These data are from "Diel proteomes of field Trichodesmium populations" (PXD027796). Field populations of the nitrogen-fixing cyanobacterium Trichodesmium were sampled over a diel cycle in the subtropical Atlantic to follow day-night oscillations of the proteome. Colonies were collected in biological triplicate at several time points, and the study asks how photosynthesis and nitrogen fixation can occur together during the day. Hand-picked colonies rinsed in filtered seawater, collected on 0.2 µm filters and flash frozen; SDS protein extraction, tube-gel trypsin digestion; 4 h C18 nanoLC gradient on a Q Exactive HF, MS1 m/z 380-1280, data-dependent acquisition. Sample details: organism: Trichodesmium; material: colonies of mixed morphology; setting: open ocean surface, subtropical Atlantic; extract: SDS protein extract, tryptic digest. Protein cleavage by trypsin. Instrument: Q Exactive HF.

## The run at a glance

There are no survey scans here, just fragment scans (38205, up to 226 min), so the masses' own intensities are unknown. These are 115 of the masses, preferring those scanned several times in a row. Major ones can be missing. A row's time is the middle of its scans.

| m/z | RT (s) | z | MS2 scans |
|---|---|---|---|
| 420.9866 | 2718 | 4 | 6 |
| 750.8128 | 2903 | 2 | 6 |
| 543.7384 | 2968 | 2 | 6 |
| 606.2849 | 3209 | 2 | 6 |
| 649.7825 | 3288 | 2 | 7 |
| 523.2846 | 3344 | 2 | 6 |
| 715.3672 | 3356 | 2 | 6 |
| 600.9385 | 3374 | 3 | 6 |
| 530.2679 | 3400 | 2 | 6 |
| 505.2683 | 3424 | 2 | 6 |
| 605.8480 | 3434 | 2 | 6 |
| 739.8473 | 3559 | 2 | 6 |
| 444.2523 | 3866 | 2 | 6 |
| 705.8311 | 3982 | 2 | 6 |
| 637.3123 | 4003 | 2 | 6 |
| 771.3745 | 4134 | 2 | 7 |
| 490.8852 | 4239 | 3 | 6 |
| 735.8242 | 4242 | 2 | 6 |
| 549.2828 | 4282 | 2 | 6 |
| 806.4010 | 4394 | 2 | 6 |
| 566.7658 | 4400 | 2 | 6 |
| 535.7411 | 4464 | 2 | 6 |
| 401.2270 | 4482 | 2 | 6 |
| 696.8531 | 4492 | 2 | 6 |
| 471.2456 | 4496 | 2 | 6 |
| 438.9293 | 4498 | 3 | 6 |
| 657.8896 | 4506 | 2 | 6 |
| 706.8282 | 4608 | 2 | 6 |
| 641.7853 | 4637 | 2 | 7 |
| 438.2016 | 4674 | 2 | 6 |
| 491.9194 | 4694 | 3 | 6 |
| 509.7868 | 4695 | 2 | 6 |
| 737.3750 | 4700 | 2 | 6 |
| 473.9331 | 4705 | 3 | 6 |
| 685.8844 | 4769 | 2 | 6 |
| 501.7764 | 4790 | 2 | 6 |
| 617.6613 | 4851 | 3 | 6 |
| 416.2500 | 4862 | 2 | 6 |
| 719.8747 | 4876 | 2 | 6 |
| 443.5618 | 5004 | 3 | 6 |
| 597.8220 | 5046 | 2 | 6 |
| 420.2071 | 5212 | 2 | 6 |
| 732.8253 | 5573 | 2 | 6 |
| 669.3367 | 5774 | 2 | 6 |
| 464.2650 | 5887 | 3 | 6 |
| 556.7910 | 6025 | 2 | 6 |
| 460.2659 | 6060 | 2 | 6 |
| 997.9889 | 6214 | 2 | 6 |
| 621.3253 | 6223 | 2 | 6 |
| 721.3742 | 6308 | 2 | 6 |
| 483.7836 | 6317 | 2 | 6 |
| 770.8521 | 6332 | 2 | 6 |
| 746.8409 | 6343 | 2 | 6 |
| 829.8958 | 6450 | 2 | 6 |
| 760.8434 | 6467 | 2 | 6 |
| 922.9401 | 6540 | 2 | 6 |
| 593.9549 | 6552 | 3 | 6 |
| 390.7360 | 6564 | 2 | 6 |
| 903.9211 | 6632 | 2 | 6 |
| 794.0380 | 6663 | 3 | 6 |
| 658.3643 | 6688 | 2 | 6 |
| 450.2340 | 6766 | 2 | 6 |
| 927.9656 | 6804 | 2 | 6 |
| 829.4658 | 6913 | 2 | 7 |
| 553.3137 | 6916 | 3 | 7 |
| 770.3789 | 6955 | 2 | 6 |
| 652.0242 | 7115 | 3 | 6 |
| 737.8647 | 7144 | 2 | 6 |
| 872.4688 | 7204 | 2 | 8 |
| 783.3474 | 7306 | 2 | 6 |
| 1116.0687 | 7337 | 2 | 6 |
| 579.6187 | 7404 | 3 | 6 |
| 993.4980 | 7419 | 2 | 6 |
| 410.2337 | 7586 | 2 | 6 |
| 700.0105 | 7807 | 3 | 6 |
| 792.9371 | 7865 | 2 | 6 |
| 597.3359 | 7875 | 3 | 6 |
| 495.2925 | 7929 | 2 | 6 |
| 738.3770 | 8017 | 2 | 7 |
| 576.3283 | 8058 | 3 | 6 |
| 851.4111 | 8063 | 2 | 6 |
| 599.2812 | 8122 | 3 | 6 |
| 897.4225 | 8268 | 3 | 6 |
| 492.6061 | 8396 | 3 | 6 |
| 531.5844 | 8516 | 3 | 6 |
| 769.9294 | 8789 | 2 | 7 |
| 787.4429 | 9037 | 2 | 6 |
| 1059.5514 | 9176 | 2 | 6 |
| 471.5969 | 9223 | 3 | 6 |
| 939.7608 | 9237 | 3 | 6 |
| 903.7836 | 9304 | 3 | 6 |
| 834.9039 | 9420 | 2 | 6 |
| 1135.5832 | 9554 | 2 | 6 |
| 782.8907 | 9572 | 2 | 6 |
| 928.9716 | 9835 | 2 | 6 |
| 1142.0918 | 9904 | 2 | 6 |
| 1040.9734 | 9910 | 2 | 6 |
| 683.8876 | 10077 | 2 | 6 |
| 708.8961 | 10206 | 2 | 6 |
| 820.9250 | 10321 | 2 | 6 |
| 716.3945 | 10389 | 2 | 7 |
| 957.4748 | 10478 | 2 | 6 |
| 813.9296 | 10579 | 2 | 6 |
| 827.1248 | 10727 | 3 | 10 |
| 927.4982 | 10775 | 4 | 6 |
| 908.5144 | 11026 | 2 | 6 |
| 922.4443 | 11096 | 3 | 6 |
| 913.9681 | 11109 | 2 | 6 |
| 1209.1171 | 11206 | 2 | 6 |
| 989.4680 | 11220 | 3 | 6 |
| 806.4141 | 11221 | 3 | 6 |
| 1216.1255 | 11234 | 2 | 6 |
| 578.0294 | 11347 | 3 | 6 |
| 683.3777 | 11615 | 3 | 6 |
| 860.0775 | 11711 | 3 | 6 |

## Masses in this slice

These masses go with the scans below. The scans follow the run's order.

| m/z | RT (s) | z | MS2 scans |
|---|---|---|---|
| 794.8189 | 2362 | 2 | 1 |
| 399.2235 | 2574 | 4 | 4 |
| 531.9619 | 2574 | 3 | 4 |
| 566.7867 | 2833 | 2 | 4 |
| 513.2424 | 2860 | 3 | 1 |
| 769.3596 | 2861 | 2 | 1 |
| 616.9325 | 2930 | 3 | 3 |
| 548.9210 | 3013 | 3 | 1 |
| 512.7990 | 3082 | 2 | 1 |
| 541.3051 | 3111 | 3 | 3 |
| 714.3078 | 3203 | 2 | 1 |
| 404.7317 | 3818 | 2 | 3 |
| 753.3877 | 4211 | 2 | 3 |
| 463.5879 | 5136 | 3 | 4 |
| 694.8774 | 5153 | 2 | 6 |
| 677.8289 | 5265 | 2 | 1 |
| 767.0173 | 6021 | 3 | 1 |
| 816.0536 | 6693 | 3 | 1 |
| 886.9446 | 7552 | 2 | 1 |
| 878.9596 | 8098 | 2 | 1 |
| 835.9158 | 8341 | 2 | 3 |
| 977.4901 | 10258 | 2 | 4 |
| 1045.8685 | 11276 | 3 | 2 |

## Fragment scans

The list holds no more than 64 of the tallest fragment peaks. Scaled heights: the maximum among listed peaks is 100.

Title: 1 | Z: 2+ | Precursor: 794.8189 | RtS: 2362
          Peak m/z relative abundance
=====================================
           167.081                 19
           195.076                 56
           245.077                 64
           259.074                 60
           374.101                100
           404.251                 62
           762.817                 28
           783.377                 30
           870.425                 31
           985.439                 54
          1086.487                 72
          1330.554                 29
Peptide call: (pyro)-QM(ox)EETDSSYDKEK - about even
Explained peaks:
404.251: y3
259.074: b2
195.076: b2-CH4SO
1330.554: y11
762.817: precursor-CH4SO(2+)

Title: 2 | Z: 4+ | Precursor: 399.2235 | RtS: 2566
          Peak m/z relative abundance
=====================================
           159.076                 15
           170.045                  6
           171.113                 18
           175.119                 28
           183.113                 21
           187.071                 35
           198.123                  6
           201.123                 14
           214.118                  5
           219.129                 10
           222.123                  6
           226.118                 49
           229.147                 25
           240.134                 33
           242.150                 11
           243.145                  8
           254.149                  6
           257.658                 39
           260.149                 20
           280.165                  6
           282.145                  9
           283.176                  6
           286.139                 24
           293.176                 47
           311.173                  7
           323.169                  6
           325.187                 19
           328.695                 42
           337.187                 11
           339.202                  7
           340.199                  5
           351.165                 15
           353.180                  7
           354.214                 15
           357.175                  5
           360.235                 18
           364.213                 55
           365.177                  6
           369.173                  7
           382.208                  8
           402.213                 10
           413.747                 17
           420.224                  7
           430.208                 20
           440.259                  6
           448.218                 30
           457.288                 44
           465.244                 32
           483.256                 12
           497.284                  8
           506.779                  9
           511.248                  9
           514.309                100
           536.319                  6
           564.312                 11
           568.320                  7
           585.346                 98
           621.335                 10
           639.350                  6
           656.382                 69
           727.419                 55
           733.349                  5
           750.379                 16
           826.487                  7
Peptide call: EKPQVGEVAAAGPGKR - almost certain
Explained peaks:
514.309: y5
585.346: y6
656.382: y7
727.419: y8
364.213: y8(2+)
226.118: int PQ
293.176: y6(2+)
457.288: y4
328.695: y7(2+)
257.658: y5(2+)
187.071: int GE
240.134: b2-H2O
465.244: b4-H2O
175.119: y1
229.147: y4(2+)
286.139: int VGE
325.187: int PQV
171.113: int VA
360.235: y3
413.747: y9(2+)
750.379: b7-H2O
354.214: int KPQ
159.076: int GE-CO
483.256: b4
337.187: b3-H2O
564.312: b5-H2O
242.150: int VAA
621.335: b6-H2O
506.779: y11(2+)
511.248: int PQVGE
382.208: int PQVG
243.145: y8(3+)
497.284: y5-NH3
568.320: y6-NH3
311.173: b6-H2O(2+)
826.487: y9
440.259: y4-NH3
283.176: int PGK
198.123: int PQ-CO
639.350: b6
340.199: int GPGK
214.118: int AAA
357.175: int GEVA

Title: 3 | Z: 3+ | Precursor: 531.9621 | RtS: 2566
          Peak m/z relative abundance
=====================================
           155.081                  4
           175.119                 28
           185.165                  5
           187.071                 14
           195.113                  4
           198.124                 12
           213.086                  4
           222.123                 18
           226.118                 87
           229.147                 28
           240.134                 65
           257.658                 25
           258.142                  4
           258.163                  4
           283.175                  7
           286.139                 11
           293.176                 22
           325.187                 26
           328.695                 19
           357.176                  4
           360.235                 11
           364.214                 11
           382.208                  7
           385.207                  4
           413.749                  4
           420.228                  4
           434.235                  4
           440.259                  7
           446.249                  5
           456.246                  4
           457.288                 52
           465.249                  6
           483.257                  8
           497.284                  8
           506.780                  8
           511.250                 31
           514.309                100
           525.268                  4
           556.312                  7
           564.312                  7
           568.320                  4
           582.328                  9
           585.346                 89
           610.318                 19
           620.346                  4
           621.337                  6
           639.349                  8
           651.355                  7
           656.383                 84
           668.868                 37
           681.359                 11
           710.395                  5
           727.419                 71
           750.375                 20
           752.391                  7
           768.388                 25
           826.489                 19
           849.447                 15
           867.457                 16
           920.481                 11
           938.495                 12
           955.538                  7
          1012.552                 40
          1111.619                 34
Same neutral mass as scan 2, at another charge and at about the same time. Shared peaks include scan 2's y6(2+), y7, y7(2+), y8, y8(2+), y9, y9(2+) and y11(2+).
Peptide call: EKPQVGEVAAAGPGKR - almost certain
Explained peaks:
514.309: y5
585.346: y6
226.118: int PQ
656.383: y7
727.419: y8
240.134: b2-H2O
457.288: y4
1012.552: y11
668.868: y14(2+)
1111.619: y12
511.250: int PQVGE
175.119: y1
229.147: y4(2+)
325.187: int PQV
768.388: b7
257.658: y5(2+)
293.176: y6(2+)
750.375: b7-H2O
826.489: y9
610.318: int PQVGEV
328.695: y7(2+)
867.457: b8
849.447: b8-H2O
187.071: int GE
198.124: int PQ-CO
938.495: b9
360.235: y3
920.481: b9-H2O
286.139: int VGE
364.214: y8(2+)
582.328: b5
639.349: b6
506.780: y11(2+)
497.284: y5-NH3
483.257: b4
564.312: b5-H2O
955.538: y10
556.312: y12(2+)
382.208: int PQVG
440.259: y4-NH3
283.175: int PGK
621.337: b6-H2O
465.249: b4-H2O
446.249: y14(3+)
413.749: y9(2+)
568.320: y6-NH3
258.142: b2
155.081: int GP
385.207: int VGEV
357.176: int GEVA
434.235: b8(2+)
620.346: y13(2+)

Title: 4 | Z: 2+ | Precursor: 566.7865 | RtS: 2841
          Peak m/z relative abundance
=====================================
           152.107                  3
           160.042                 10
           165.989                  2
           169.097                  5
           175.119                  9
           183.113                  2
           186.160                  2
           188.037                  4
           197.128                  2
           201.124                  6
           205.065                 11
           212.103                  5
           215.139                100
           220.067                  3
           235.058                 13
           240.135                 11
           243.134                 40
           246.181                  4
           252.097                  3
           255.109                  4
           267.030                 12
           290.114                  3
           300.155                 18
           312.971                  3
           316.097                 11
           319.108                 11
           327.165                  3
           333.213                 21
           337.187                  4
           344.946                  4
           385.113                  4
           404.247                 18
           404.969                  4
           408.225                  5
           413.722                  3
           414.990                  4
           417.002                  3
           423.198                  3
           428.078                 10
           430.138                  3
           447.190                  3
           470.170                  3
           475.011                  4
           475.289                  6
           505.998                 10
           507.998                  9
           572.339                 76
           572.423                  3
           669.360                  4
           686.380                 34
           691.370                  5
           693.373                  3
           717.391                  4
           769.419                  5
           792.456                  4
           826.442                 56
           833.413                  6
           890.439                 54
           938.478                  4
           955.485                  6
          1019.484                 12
Peptide call: LEGM(ox)NPAASVK - almost certain
Explained peaks:
215.139: a2
572.339: y6
826.442: y9-CH4SO
890.439: y9
243.134: b2
686.380: y7
333.213: y3
404.247: y4
300.155: b3
1019.484: y10
240.135: int PAA
319.108: int GM(ox)N
205.065: int GM(ox)
833.413: y8
955.485: y10-CH4SO
475.289: y5
169.097: int PA
212.103: int NP
769.419: y8-CH4SO
669.360: y7-NH3
246.181: y2
327.165: int PAAS
447.190: b4

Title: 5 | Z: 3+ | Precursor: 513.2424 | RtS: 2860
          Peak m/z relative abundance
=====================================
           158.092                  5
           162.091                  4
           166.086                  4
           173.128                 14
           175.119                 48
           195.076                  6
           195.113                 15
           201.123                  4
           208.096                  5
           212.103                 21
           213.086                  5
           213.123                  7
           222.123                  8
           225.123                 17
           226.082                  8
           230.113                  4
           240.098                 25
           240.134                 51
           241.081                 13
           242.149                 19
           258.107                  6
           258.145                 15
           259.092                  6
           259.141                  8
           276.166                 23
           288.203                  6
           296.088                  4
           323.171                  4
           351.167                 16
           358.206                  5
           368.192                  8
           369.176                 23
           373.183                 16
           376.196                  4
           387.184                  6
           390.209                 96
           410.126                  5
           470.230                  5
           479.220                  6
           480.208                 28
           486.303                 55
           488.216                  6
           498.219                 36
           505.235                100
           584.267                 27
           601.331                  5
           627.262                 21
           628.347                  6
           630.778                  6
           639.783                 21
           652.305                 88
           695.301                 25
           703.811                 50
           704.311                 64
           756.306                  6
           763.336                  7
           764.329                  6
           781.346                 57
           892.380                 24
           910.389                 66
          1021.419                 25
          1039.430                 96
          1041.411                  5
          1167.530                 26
Peptide call: IQEKEEEFDNTR - more likely than not or LQEKEEEFDNTR - less likely
These differ only by I and L, which have the same mass.
Explained peaks (top candidate):
505.235: y4
390.209: y3
1039.430: y8
652.305: y5
910.389: y7
704.311: y11-NH3(2+)
781.346: y6
240.134: int EK-H2O
703.811: y11-H2O(2+)
175.119: y1
584.267: y9(2+)
1167.530: y9
1021.419: y8-H2O
240.098: int QE-H2O
892.380: y7-H2O
369.176: int EKE-H2O
276.166: y2
639.783: y10-H2O(2+)
242.149: b2
225.123: b2-NH3
373.183: y3-NH3
258.145: int EK
241.081: int EE-H2O
259.141: y2-NH3
763.336: y6-H2O
387.184: int EKE
259.092: int EE
258.107: int QE
158.092: y1-NH3
230.113: int QE-CO

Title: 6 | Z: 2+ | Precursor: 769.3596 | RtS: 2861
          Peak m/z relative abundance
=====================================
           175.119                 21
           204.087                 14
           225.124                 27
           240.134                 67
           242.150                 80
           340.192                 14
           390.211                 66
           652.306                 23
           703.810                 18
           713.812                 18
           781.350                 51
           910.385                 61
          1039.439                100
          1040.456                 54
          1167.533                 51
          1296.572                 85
Peptide call: IQEKEEEFDNTR - more likely than not or LQEKEEEFDNTR - less likely
These differ only by I and L, which have the same mass.
Explained peaks (top candidate):
1039.439: y8
1296.572: y10
242.150: b2
390.211: y3
910.385: y7
781.350: y6
1167.533: y9
225.124: b2-NH3
652.306: y5
175.119: y1
703.810: y11-H2O(2+)

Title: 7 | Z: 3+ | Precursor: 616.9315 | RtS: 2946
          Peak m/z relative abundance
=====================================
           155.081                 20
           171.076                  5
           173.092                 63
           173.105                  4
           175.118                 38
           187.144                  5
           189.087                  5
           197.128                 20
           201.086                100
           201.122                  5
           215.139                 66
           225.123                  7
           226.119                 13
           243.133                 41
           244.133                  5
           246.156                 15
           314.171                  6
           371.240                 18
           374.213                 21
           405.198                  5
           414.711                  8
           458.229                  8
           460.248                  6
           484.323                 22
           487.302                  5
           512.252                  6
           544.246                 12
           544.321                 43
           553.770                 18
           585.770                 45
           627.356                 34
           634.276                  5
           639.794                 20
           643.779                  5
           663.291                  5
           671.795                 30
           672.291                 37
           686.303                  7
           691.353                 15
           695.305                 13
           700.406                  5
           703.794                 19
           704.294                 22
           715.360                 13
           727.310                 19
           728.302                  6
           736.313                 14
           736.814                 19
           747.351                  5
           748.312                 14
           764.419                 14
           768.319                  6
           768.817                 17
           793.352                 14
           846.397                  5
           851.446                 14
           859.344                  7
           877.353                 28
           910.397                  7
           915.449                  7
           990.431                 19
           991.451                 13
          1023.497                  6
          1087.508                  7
Peptide call: AEIEGDM(ox)GDSHM(ox)GLQAR - almost certain
Explained peaks:
201.086: b2
173.092: a2
544.321: y5
175.118: y1
672.291: y13-CH4SO(2+) iso1
627.356: y6-CH4SO
671.795: y13-CH4SO(2+)
704.294: y13(2+) iso1
374.213: y3
703.794: y13(2+)
736.814: y14-CH4SO(2+) iso1
691.353: y6
246.156: y2
764.419: y7-CH4SO
851.446: y8-CH4SO
736.313: y14-CH4SO(2+)
544.246: y10(2+)
414.711: y7(2+)
458.229: y8(2+)
1087.508: y10
915.449: y8
1023.497: y10-CH4SO
768.319: y14(2+)
314.171: b3
512.252: y10-CH4SO(2+)
487.302: y4

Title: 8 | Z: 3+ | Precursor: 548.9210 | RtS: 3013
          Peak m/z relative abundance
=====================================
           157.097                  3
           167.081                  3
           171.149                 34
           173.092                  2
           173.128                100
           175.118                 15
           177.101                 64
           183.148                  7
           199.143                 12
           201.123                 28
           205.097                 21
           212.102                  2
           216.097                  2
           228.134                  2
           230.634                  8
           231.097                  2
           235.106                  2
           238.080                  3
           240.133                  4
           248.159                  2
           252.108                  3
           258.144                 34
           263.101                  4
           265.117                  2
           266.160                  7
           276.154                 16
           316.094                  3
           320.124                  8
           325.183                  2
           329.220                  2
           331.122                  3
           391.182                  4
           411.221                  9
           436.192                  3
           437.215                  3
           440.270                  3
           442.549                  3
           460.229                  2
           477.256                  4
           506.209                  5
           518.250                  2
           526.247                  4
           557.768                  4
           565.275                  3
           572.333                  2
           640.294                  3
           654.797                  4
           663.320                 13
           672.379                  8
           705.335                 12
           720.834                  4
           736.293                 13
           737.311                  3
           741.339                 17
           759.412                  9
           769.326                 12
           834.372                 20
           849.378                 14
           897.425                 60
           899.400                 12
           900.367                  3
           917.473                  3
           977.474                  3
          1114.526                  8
Peptide call: GFDPNHKITEDDEK - almost certain
Explained peaks:
177.101: a2
258.144: y2-H2O
205.097: b2
276.154: y2
849.378: y7
736.293: y6
663.320: y11(2+)
320.124: b3
1114.526: y9
506.209: y4
557.768: y9(2+)
477.256: int PNHK
654.797: y11-NH3(2+)
391.182: y3
720.834: y12(2+)
977.474: y8
442.549: y11(3+)

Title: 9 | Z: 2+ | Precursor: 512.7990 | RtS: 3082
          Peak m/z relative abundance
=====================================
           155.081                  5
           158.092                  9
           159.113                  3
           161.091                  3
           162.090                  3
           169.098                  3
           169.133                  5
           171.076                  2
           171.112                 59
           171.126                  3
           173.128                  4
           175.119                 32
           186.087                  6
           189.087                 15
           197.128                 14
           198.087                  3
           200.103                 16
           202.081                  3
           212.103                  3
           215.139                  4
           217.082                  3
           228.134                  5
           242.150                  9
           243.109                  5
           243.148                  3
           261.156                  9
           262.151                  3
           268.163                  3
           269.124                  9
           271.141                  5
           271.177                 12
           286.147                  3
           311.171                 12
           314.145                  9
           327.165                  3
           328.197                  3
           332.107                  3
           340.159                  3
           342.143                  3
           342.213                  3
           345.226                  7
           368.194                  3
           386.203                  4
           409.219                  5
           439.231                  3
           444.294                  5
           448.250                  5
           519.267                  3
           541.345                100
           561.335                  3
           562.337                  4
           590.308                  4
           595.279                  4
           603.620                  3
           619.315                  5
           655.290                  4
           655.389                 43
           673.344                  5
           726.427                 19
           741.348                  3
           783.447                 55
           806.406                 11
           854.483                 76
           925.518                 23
Peptide call: VAAGANPVAVR - almost certain
Explained peaks:
541.345: y5
854.483: y9
171.112: b2
783.447: y8
655.389: y6
175.119: y1
925.518: y10
726.427: y7
200.103: int AAG
197.128: int PV
311.171: int NPV
271.177: y5(2+)
314.145: int AGAN
158.092: y1-NH3
242.150: b3
345.226: y3
186.087: int AN
444.294: y4
169.133: int PV-CO
271.141: int AAGA
243.109: int GAN
328.197: y6(2+)
212.103: int NP
268.163: int PVA
340.159: int GANP

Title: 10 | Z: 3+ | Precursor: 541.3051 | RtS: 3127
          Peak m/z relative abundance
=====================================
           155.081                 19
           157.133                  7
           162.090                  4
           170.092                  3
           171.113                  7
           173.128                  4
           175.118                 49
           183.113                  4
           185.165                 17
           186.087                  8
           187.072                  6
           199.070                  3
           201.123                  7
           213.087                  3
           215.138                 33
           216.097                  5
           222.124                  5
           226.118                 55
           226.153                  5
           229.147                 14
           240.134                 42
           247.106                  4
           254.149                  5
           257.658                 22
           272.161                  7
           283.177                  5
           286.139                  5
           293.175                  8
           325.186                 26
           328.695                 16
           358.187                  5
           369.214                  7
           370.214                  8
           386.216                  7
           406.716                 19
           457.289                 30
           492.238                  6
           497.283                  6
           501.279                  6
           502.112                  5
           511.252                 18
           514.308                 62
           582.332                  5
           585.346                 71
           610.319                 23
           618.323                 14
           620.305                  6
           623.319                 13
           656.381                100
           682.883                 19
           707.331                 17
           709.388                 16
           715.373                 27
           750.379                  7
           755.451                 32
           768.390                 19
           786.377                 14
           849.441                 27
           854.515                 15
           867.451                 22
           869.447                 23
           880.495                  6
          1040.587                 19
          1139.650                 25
Peptide call: no reliable match

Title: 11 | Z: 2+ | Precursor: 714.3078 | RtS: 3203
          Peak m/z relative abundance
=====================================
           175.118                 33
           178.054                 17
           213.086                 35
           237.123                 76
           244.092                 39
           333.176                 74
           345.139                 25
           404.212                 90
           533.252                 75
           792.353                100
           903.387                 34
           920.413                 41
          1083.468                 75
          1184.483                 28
Peptide call: GGETYQC(cam)VEAGEK - almost certain
Explained peaks:
792.353: y7
404.212: y4
533.252: y5
1083.468: y9
333.176: y3
920.413: y8
244.092: b3
903.387: y8-NH3
345.139: b4

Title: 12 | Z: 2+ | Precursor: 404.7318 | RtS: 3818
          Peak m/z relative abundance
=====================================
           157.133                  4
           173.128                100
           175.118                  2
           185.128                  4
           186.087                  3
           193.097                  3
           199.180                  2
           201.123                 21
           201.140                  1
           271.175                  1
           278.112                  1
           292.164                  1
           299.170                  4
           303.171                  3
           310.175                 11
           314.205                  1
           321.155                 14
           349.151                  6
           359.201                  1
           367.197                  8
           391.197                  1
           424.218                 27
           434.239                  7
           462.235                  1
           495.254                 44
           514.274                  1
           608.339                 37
Peptide call: SLIAGGYK - almost certain
Explained peaks:
173.128: a2
495.254: y5
608.339: y6
424.218: y4
201.123: b2
310.175: y2
367.197: y3
349.151: int AGGY
185.128: int IA
299.170: int IAGG
157.133: int IA-CO
186.087: int AGG
278.112: int GGY
314.205: b3
292.164: y2-H2O

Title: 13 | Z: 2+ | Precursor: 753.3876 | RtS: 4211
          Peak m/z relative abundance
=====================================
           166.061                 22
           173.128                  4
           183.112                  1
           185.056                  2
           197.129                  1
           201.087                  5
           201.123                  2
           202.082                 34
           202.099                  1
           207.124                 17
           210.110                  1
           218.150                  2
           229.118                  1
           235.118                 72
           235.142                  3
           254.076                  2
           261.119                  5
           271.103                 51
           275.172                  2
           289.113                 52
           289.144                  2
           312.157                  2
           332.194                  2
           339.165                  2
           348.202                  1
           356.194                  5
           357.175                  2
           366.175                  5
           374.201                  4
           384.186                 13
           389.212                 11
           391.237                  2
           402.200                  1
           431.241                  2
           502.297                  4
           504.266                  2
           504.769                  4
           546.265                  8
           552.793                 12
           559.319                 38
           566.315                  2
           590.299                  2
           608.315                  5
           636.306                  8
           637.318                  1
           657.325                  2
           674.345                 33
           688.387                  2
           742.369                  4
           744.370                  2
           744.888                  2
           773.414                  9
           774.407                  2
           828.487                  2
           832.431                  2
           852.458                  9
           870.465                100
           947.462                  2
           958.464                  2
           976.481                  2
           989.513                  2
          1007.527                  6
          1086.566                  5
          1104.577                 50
Peptide call: SNSIPHPIDGVGGGAK - almost certain
Explained peaks:
870.465: y10
235.118: int PH
289.113: b3
271.103: b3-H2O
1104.577: y12
202.082: b2
207.124: int PH-CO
384.186: b4-H2O
552.793: y12(2+)
389.212: y5
852.458: y10-H2O
773.414: y9
636.306: b6
1007.527: y11
1086.566: y12-H2O
261.119: a3
608.315: a6
374.201: a4
218.150: y2
989.513: y11-H2O
332.194: y4
275.172: y3
201.123: y2-NH3
504.266: y11(2+)
185.056: b2-NH3
402.200: b4
229.118: int ID
348.202: int IPH

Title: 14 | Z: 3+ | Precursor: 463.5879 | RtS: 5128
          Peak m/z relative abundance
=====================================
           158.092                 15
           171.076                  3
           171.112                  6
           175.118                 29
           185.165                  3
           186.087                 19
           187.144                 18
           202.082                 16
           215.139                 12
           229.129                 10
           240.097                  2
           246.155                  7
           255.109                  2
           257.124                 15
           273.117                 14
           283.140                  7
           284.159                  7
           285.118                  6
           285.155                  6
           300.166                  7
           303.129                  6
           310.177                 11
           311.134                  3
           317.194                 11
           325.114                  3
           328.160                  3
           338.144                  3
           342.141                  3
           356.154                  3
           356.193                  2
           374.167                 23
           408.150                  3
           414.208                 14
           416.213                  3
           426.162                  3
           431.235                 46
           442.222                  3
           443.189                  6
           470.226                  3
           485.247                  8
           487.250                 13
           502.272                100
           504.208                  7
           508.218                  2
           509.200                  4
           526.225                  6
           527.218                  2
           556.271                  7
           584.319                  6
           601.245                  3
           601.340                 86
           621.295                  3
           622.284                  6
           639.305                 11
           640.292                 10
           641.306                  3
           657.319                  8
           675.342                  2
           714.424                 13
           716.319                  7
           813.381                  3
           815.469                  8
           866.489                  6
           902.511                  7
Peptide call: ITSNASTIVANAAR - almost certain
Explained peaks:
502.272: y5
601.340: y6
431.235: y4
175.118: y1
374.167: int TSNA
186.087: int NA
187.144: a2
202.082: int SN
158.092: y1-NH3
257.124: int ANA
273.117: int SNA
414.208: y4-NH3
487.250: b5
714.424: y7
215.139: b2
317.194: y3
229.129: y2-NH3
485.247: y5-NH3
657.319: b7-H2O
815.469: y8
300.166: y3-NH3
246.155: y2
284.159: b3-H2O
556.271: b6-H2O
902.511: y9
584.319: y6-NH3
303.129: int TSN
285.155: int VAN
171.112: int VA
285.118: int TSN-H2O
328.160: int ANAA
470.226: b5-NH3
416.213: b4
356.193: int VANA
255.109: int SNA-H2O

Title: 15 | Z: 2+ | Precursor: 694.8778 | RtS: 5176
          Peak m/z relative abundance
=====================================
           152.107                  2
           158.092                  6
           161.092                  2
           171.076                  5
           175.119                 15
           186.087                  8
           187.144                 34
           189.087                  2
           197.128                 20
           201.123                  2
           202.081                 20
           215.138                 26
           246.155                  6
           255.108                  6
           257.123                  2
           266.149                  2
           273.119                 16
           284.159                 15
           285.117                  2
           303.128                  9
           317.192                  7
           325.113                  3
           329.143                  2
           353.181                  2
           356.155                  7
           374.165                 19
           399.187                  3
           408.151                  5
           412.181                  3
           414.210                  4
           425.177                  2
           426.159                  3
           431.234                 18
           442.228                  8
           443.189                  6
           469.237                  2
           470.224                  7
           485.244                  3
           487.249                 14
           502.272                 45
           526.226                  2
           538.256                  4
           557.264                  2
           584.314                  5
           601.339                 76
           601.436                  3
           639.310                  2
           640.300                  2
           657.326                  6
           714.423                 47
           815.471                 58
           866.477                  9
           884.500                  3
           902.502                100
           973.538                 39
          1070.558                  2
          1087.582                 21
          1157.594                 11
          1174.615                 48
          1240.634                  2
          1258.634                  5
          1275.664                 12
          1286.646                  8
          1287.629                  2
Same neutral mass as scan 14, at another charge. The peaks in common include that scan's y2, y3, y4, y5, y6, y7, y8 and y9.
Peptide call: ITSNASTIVANAAR - almost certain
Explained peaks:
902.502: y9
601.339: y6
815.471: y8
1174.615: y12
714.423: y7
502.272: y5
973.538: y10
187.144: a2
215.138: b2
1087.582: y11
202.081: int SN
197.128: b2-H2O
374.165: int TSNA
431.234: y4
273.119: int SNA
284.159: b3-H2O
175.119: y1
487.249: b5
1275.664: y13
1157.594: y12-NH3
303.128: int TSN
186.087: int NA
470.224: b5-NH3
317.192: y3
158.092: y1-NH3
246.155: y2
255.108: int SNA-H2O
1258.634: y13-NH3
584.314: y6-NH3
171.076: int TS-H2O
414.210: y4-NH3
399.187: b4-NH3
485.244: y5-NH3
884.500: y9-H2O
469.237: b5-H2O
257.123: int ANA
189.087: int TS
285.117: int TSN-H2O
1070.558: y11-NH3
161.092: int TS-CO

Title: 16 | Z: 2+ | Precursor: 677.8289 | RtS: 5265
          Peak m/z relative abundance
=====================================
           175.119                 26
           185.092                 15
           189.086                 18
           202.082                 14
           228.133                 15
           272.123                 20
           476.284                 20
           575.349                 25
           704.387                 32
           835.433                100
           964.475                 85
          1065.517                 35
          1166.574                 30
Peptide call: TSTTEMEVTSIR - almost certain
Explained peaks:
835.433: y7
964.475: y8
1065.517: y9
704.387: y6
1166.574: y10
175.119: y1
575.349: y5
476.284: y4
272.123: b3-H2O
189.086: b2

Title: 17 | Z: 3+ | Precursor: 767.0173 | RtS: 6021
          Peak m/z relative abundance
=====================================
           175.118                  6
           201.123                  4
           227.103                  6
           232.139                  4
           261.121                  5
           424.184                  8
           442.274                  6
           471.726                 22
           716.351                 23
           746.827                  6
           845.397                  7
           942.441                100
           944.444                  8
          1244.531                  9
Peptide call: ASEEM(ox)EKPYYIPENC(cam)PIGR - more likely than not or ASEEMEKP(ox)YYIPENC(cam)PIGR - less likely
Positional isomers that this scan does not fully resolve.
Explained peaks (top candidate):
942.441: y8
716.351: y6
471.726: y8(2+)
1244.531: b10
424.184: int PYY
845.397: y7
227.103: int PE
175.118: y1
442.274: y4
261.121: int PY
232.139: y2

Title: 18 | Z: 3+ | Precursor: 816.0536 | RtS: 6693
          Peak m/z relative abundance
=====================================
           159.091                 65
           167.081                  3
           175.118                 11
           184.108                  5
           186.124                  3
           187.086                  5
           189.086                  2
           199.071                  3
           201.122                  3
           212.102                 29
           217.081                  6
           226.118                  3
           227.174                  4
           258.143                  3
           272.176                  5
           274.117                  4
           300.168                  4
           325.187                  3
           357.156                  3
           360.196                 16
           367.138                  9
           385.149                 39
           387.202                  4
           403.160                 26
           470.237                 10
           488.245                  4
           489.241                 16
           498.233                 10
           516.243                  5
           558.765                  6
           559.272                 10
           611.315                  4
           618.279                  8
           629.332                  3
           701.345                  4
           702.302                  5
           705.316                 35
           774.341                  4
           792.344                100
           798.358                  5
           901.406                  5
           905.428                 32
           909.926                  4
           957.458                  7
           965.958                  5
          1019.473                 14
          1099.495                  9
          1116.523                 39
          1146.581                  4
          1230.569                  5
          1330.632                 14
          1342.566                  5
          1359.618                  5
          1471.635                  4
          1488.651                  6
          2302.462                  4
Peptide call: ESWILSNKEENPNISSEENAR - almost certain
Explained peaks:
792.344: y7
159.091: W immonium
1116.523: y10
385.149: b3-H2O
705.316: y6
905.428: y8
212.102: int NP
403.160: b3
360.196: y3
489.241: y4
1019.473: y9
1330.632: b11
175.118: y1
498.233: b4-H2O
1099.495: y10-NH3
618.279: y5
558.765: y10(2+)
217.081: b2
1488.651: y13
1359.618: y12
1230.569: y11
965.958: y17(2+)
272.176: int WI-CO
516.243: b4
184.108: int NP-CO
1471.635: y13-NH3
611.315: b5-H2O
274.117: int SW
774.341: y7-H2O
300.168: int WI
227.174: int IL
488.245: a4
387.202: int SWI
629.332: b5
325.187: int PNI
199.071: b2-H2O
201.122: int LS
258.143: int KE
189.086: a2

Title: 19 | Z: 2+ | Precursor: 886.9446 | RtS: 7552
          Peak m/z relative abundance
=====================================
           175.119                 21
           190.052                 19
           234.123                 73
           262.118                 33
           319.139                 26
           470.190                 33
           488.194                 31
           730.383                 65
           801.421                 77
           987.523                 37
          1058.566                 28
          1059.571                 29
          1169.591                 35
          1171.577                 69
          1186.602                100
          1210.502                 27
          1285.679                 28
Peptide call: GDVSEVQASVAAGVDNVR - highly likely
Explained peaks:
1186.602: y12
801.421: y8
1171.577: b13
730.383: y7
987.523: y10
1169.591: y12-NH3
470.190: b5-H2O
488.194: b5
1059.571: y11 iso1
1285.679: y13
1058.566: y11
175.119: y1

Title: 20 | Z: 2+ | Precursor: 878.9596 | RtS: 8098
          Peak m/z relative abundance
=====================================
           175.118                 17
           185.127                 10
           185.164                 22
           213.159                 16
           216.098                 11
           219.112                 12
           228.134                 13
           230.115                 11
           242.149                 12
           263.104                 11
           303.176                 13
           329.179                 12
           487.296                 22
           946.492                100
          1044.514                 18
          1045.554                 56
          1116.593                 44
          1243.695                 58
Peptide call: VIGQNEAVSAVSDAIQR - highly likely
Explained peaks:
946.492: y9
1045.554: y10
1116.593: y11
487.296: y4
185.164: a2
175.118: y1
213.159: b2
303.176: y2
329.179: int AVSA
242.149: int IQ
185.127: int AI

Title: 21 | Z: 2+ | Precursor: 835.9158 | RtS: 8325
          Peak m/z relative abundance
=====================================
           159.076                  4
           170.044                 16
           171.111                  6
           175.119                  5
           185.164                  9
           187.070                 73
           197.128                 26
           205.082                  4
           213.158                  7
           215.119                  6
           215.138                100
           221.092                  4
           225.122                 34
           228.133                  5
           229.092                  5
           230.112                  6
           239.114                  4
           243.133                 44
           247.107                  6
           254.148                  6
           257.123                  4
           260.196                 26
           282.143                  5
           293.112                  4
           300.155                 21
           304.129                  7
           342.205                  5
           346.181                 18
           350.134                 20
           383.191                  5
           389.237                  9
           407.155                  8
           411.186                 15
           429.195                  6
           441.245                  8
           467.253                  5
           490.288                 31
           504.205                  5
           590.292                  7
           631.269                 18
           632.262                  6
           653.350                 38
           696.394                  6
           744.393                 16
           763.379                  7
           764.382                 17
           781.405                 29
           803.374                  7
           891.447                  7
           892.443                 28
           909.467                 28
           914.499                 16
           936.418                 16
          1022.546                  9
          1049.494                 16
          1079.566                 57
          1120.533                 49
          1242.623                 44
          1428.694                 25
Peptide call: ELGEYGLQQYTEIK - almost certain
Explained peaks:
215.138: a2
187.070: int GE
1079.566: y9
243.133: b2
1242.623: y10
653.350: y5
225.122: b2-H2O
490.288: y4
781.405: y6
892.443: y7-NH3
909.467: y7
260.196: y2
1428.694: y12
300.155: b3
350.134: int GEY
631.269: b6-H2O
764.382: y6-NH3
411.186: b4-H2O
389.237: y3
1022.546: y8
407.155: int GEYG
891.447: y7-H2O
171.111: int LG
429.195: b4
282.143: b3-H2O
221.092: int YG
293.112: int EY
159.076: int GE-CO
257.123: int QQ

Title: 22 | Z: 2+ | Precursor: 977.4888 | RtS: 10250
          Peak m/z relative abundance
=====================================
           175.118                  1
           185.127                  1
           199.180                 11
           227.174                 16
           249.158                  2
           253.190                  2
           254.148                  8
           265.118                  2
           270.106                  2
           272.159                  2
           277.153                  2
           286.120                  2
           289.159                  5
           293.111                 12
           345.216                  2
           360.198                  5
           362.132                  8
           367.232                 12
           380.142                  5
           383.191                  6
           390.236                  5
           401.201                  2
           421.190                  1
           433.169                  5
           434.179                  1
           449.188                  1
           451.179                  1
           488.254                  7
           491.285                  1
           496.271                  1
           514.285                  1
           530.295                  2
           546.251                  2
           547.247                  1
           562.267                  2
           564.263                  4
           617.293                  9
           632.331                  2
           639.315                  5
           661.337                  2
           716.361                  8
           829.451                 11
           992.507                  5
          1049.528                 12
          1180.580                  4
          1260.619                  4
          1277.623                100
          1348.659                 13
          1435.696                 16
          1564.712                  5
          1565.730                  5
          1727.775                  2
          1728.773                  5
Peptide call: LLYESAPMGYLVEQAGGR - almost certain
Explained peaks:
1277.623: y12
227.174: b2
1435.696: y14
1348.659: y13
1049.528: y10
293.111: int YE
199.180: a2
829.451: y8
617.293: y6
716.361: y7
362.132: int YES-H2O
488.254: y5
390.236: b3
639.315: y12(2+)
1564.712: y15
289.159: y3
380.142: int YES
360.198: y4
992.507: y9
1180.580: y11
661.337: int PMGYLV
249.158: int LY-CO
277.153: int LY
265.118: int YE-CO
562.267: int PMGYL
1727.775: y16
286.120: int PMG
451.179: int YESA
175.118: y1

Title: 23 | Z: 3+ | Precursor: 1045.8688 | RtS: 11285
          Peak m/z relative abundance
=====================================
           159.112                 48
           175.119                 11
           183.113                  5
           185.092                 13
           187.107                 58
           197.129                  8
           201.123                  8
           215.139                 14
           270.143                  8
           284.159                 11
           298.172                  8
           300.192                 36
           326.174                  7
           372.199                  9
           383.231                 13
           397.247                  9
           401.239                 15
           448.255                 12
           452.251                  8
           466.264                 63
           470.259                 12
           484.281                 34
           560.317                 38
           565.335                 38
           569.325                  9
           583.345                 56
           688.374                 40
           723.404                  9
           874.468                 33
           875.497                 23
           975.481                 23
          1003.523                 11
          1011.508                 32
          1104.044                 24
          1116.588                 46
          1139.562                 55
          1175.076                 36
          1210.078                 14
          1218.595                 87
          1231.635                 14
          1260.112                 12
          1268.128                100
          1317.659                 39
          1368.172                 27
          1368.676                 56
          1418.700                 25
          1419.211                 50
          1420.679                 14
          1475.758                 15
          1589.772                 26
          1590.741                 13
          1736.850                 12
Peptide call: SVLSTTVASADLAGRFPSGSDLESVQGSLQR - more likely than not or SVLTSTVASADLAGRFPSGSDLESVQGSLQR - less likely
The order of two neighbouring residues is in doubt.
Explained peaks (top candidate):
187.107: b2
1419.211: y28(2+) iso1
159.112: a2
1116.588: y10
688.374: b7
560.317: y5
1175.076: b24(2+)
300.192: b3
874.468: y8
1418.700: y28(2+)
401.239: int VLST
1231.635: y11
470.259: b5-H2O
175.119: y1
1003.523: y9

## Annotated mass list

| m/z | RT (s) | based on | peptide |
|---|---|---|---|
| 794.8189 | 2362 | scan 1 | (pyro)-QM(ox)EETDSSYDKEK (uncertain) |
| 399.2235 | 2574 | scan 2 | EKPQVGEVAAAGPGKR |
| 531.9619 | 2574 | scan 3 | EKPQVGEVAAAGPGKR |
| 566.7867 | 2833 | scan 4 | LEGM(ox)NPAASVK |
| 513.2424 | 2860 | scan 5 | IQEKEEEFDNTR (I or L uncertain) |
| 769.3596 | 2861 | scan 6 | IQEKEEEFDNTR (I or L uncertain) |
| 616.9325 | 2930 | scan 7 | AEIEGDM(ox)GDSHM(ox)GLQAR |
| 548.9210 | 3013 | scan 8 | GFDPNHKITEDDEK |
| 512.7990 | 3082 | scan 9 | VAAGANPVAVR |
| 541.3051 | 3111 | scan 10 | unknown |
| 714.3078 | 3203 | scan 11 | GGETYQC(cam)VEAGEK |
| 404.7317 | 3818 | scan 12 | SLIAGGYK |
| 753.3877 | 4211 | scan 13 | SNSIPHPIDGVGGGAK |
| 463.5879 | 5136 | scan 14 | ITSNASTIVANAAR |
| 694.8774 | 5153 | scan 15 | ITSNASTIVANAAR |
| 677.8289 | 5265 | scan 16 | TSTTEMEVTSIR |
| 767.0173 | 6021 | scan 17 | ASEEM(ox)EKPYYIPENC(cam)PIGR (site uncertain) |
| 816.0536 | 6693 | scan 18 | ESWILSNKEENPNISSEENAR |
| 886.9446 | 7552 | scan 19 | GDVSEVQASVAAGVDNVR |
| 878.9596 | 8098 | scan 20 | VIGQNEAVSAVSDAIQR |
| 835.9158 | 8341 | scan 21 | ELGEYGLQQYTEIK |
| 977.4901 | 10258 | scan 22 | LLYESAPMGYLVEQAGGR |
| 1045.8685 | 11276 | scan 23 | SVLSTTVASADLAGRFPSGSDLESVQGSLQR (uncertain) |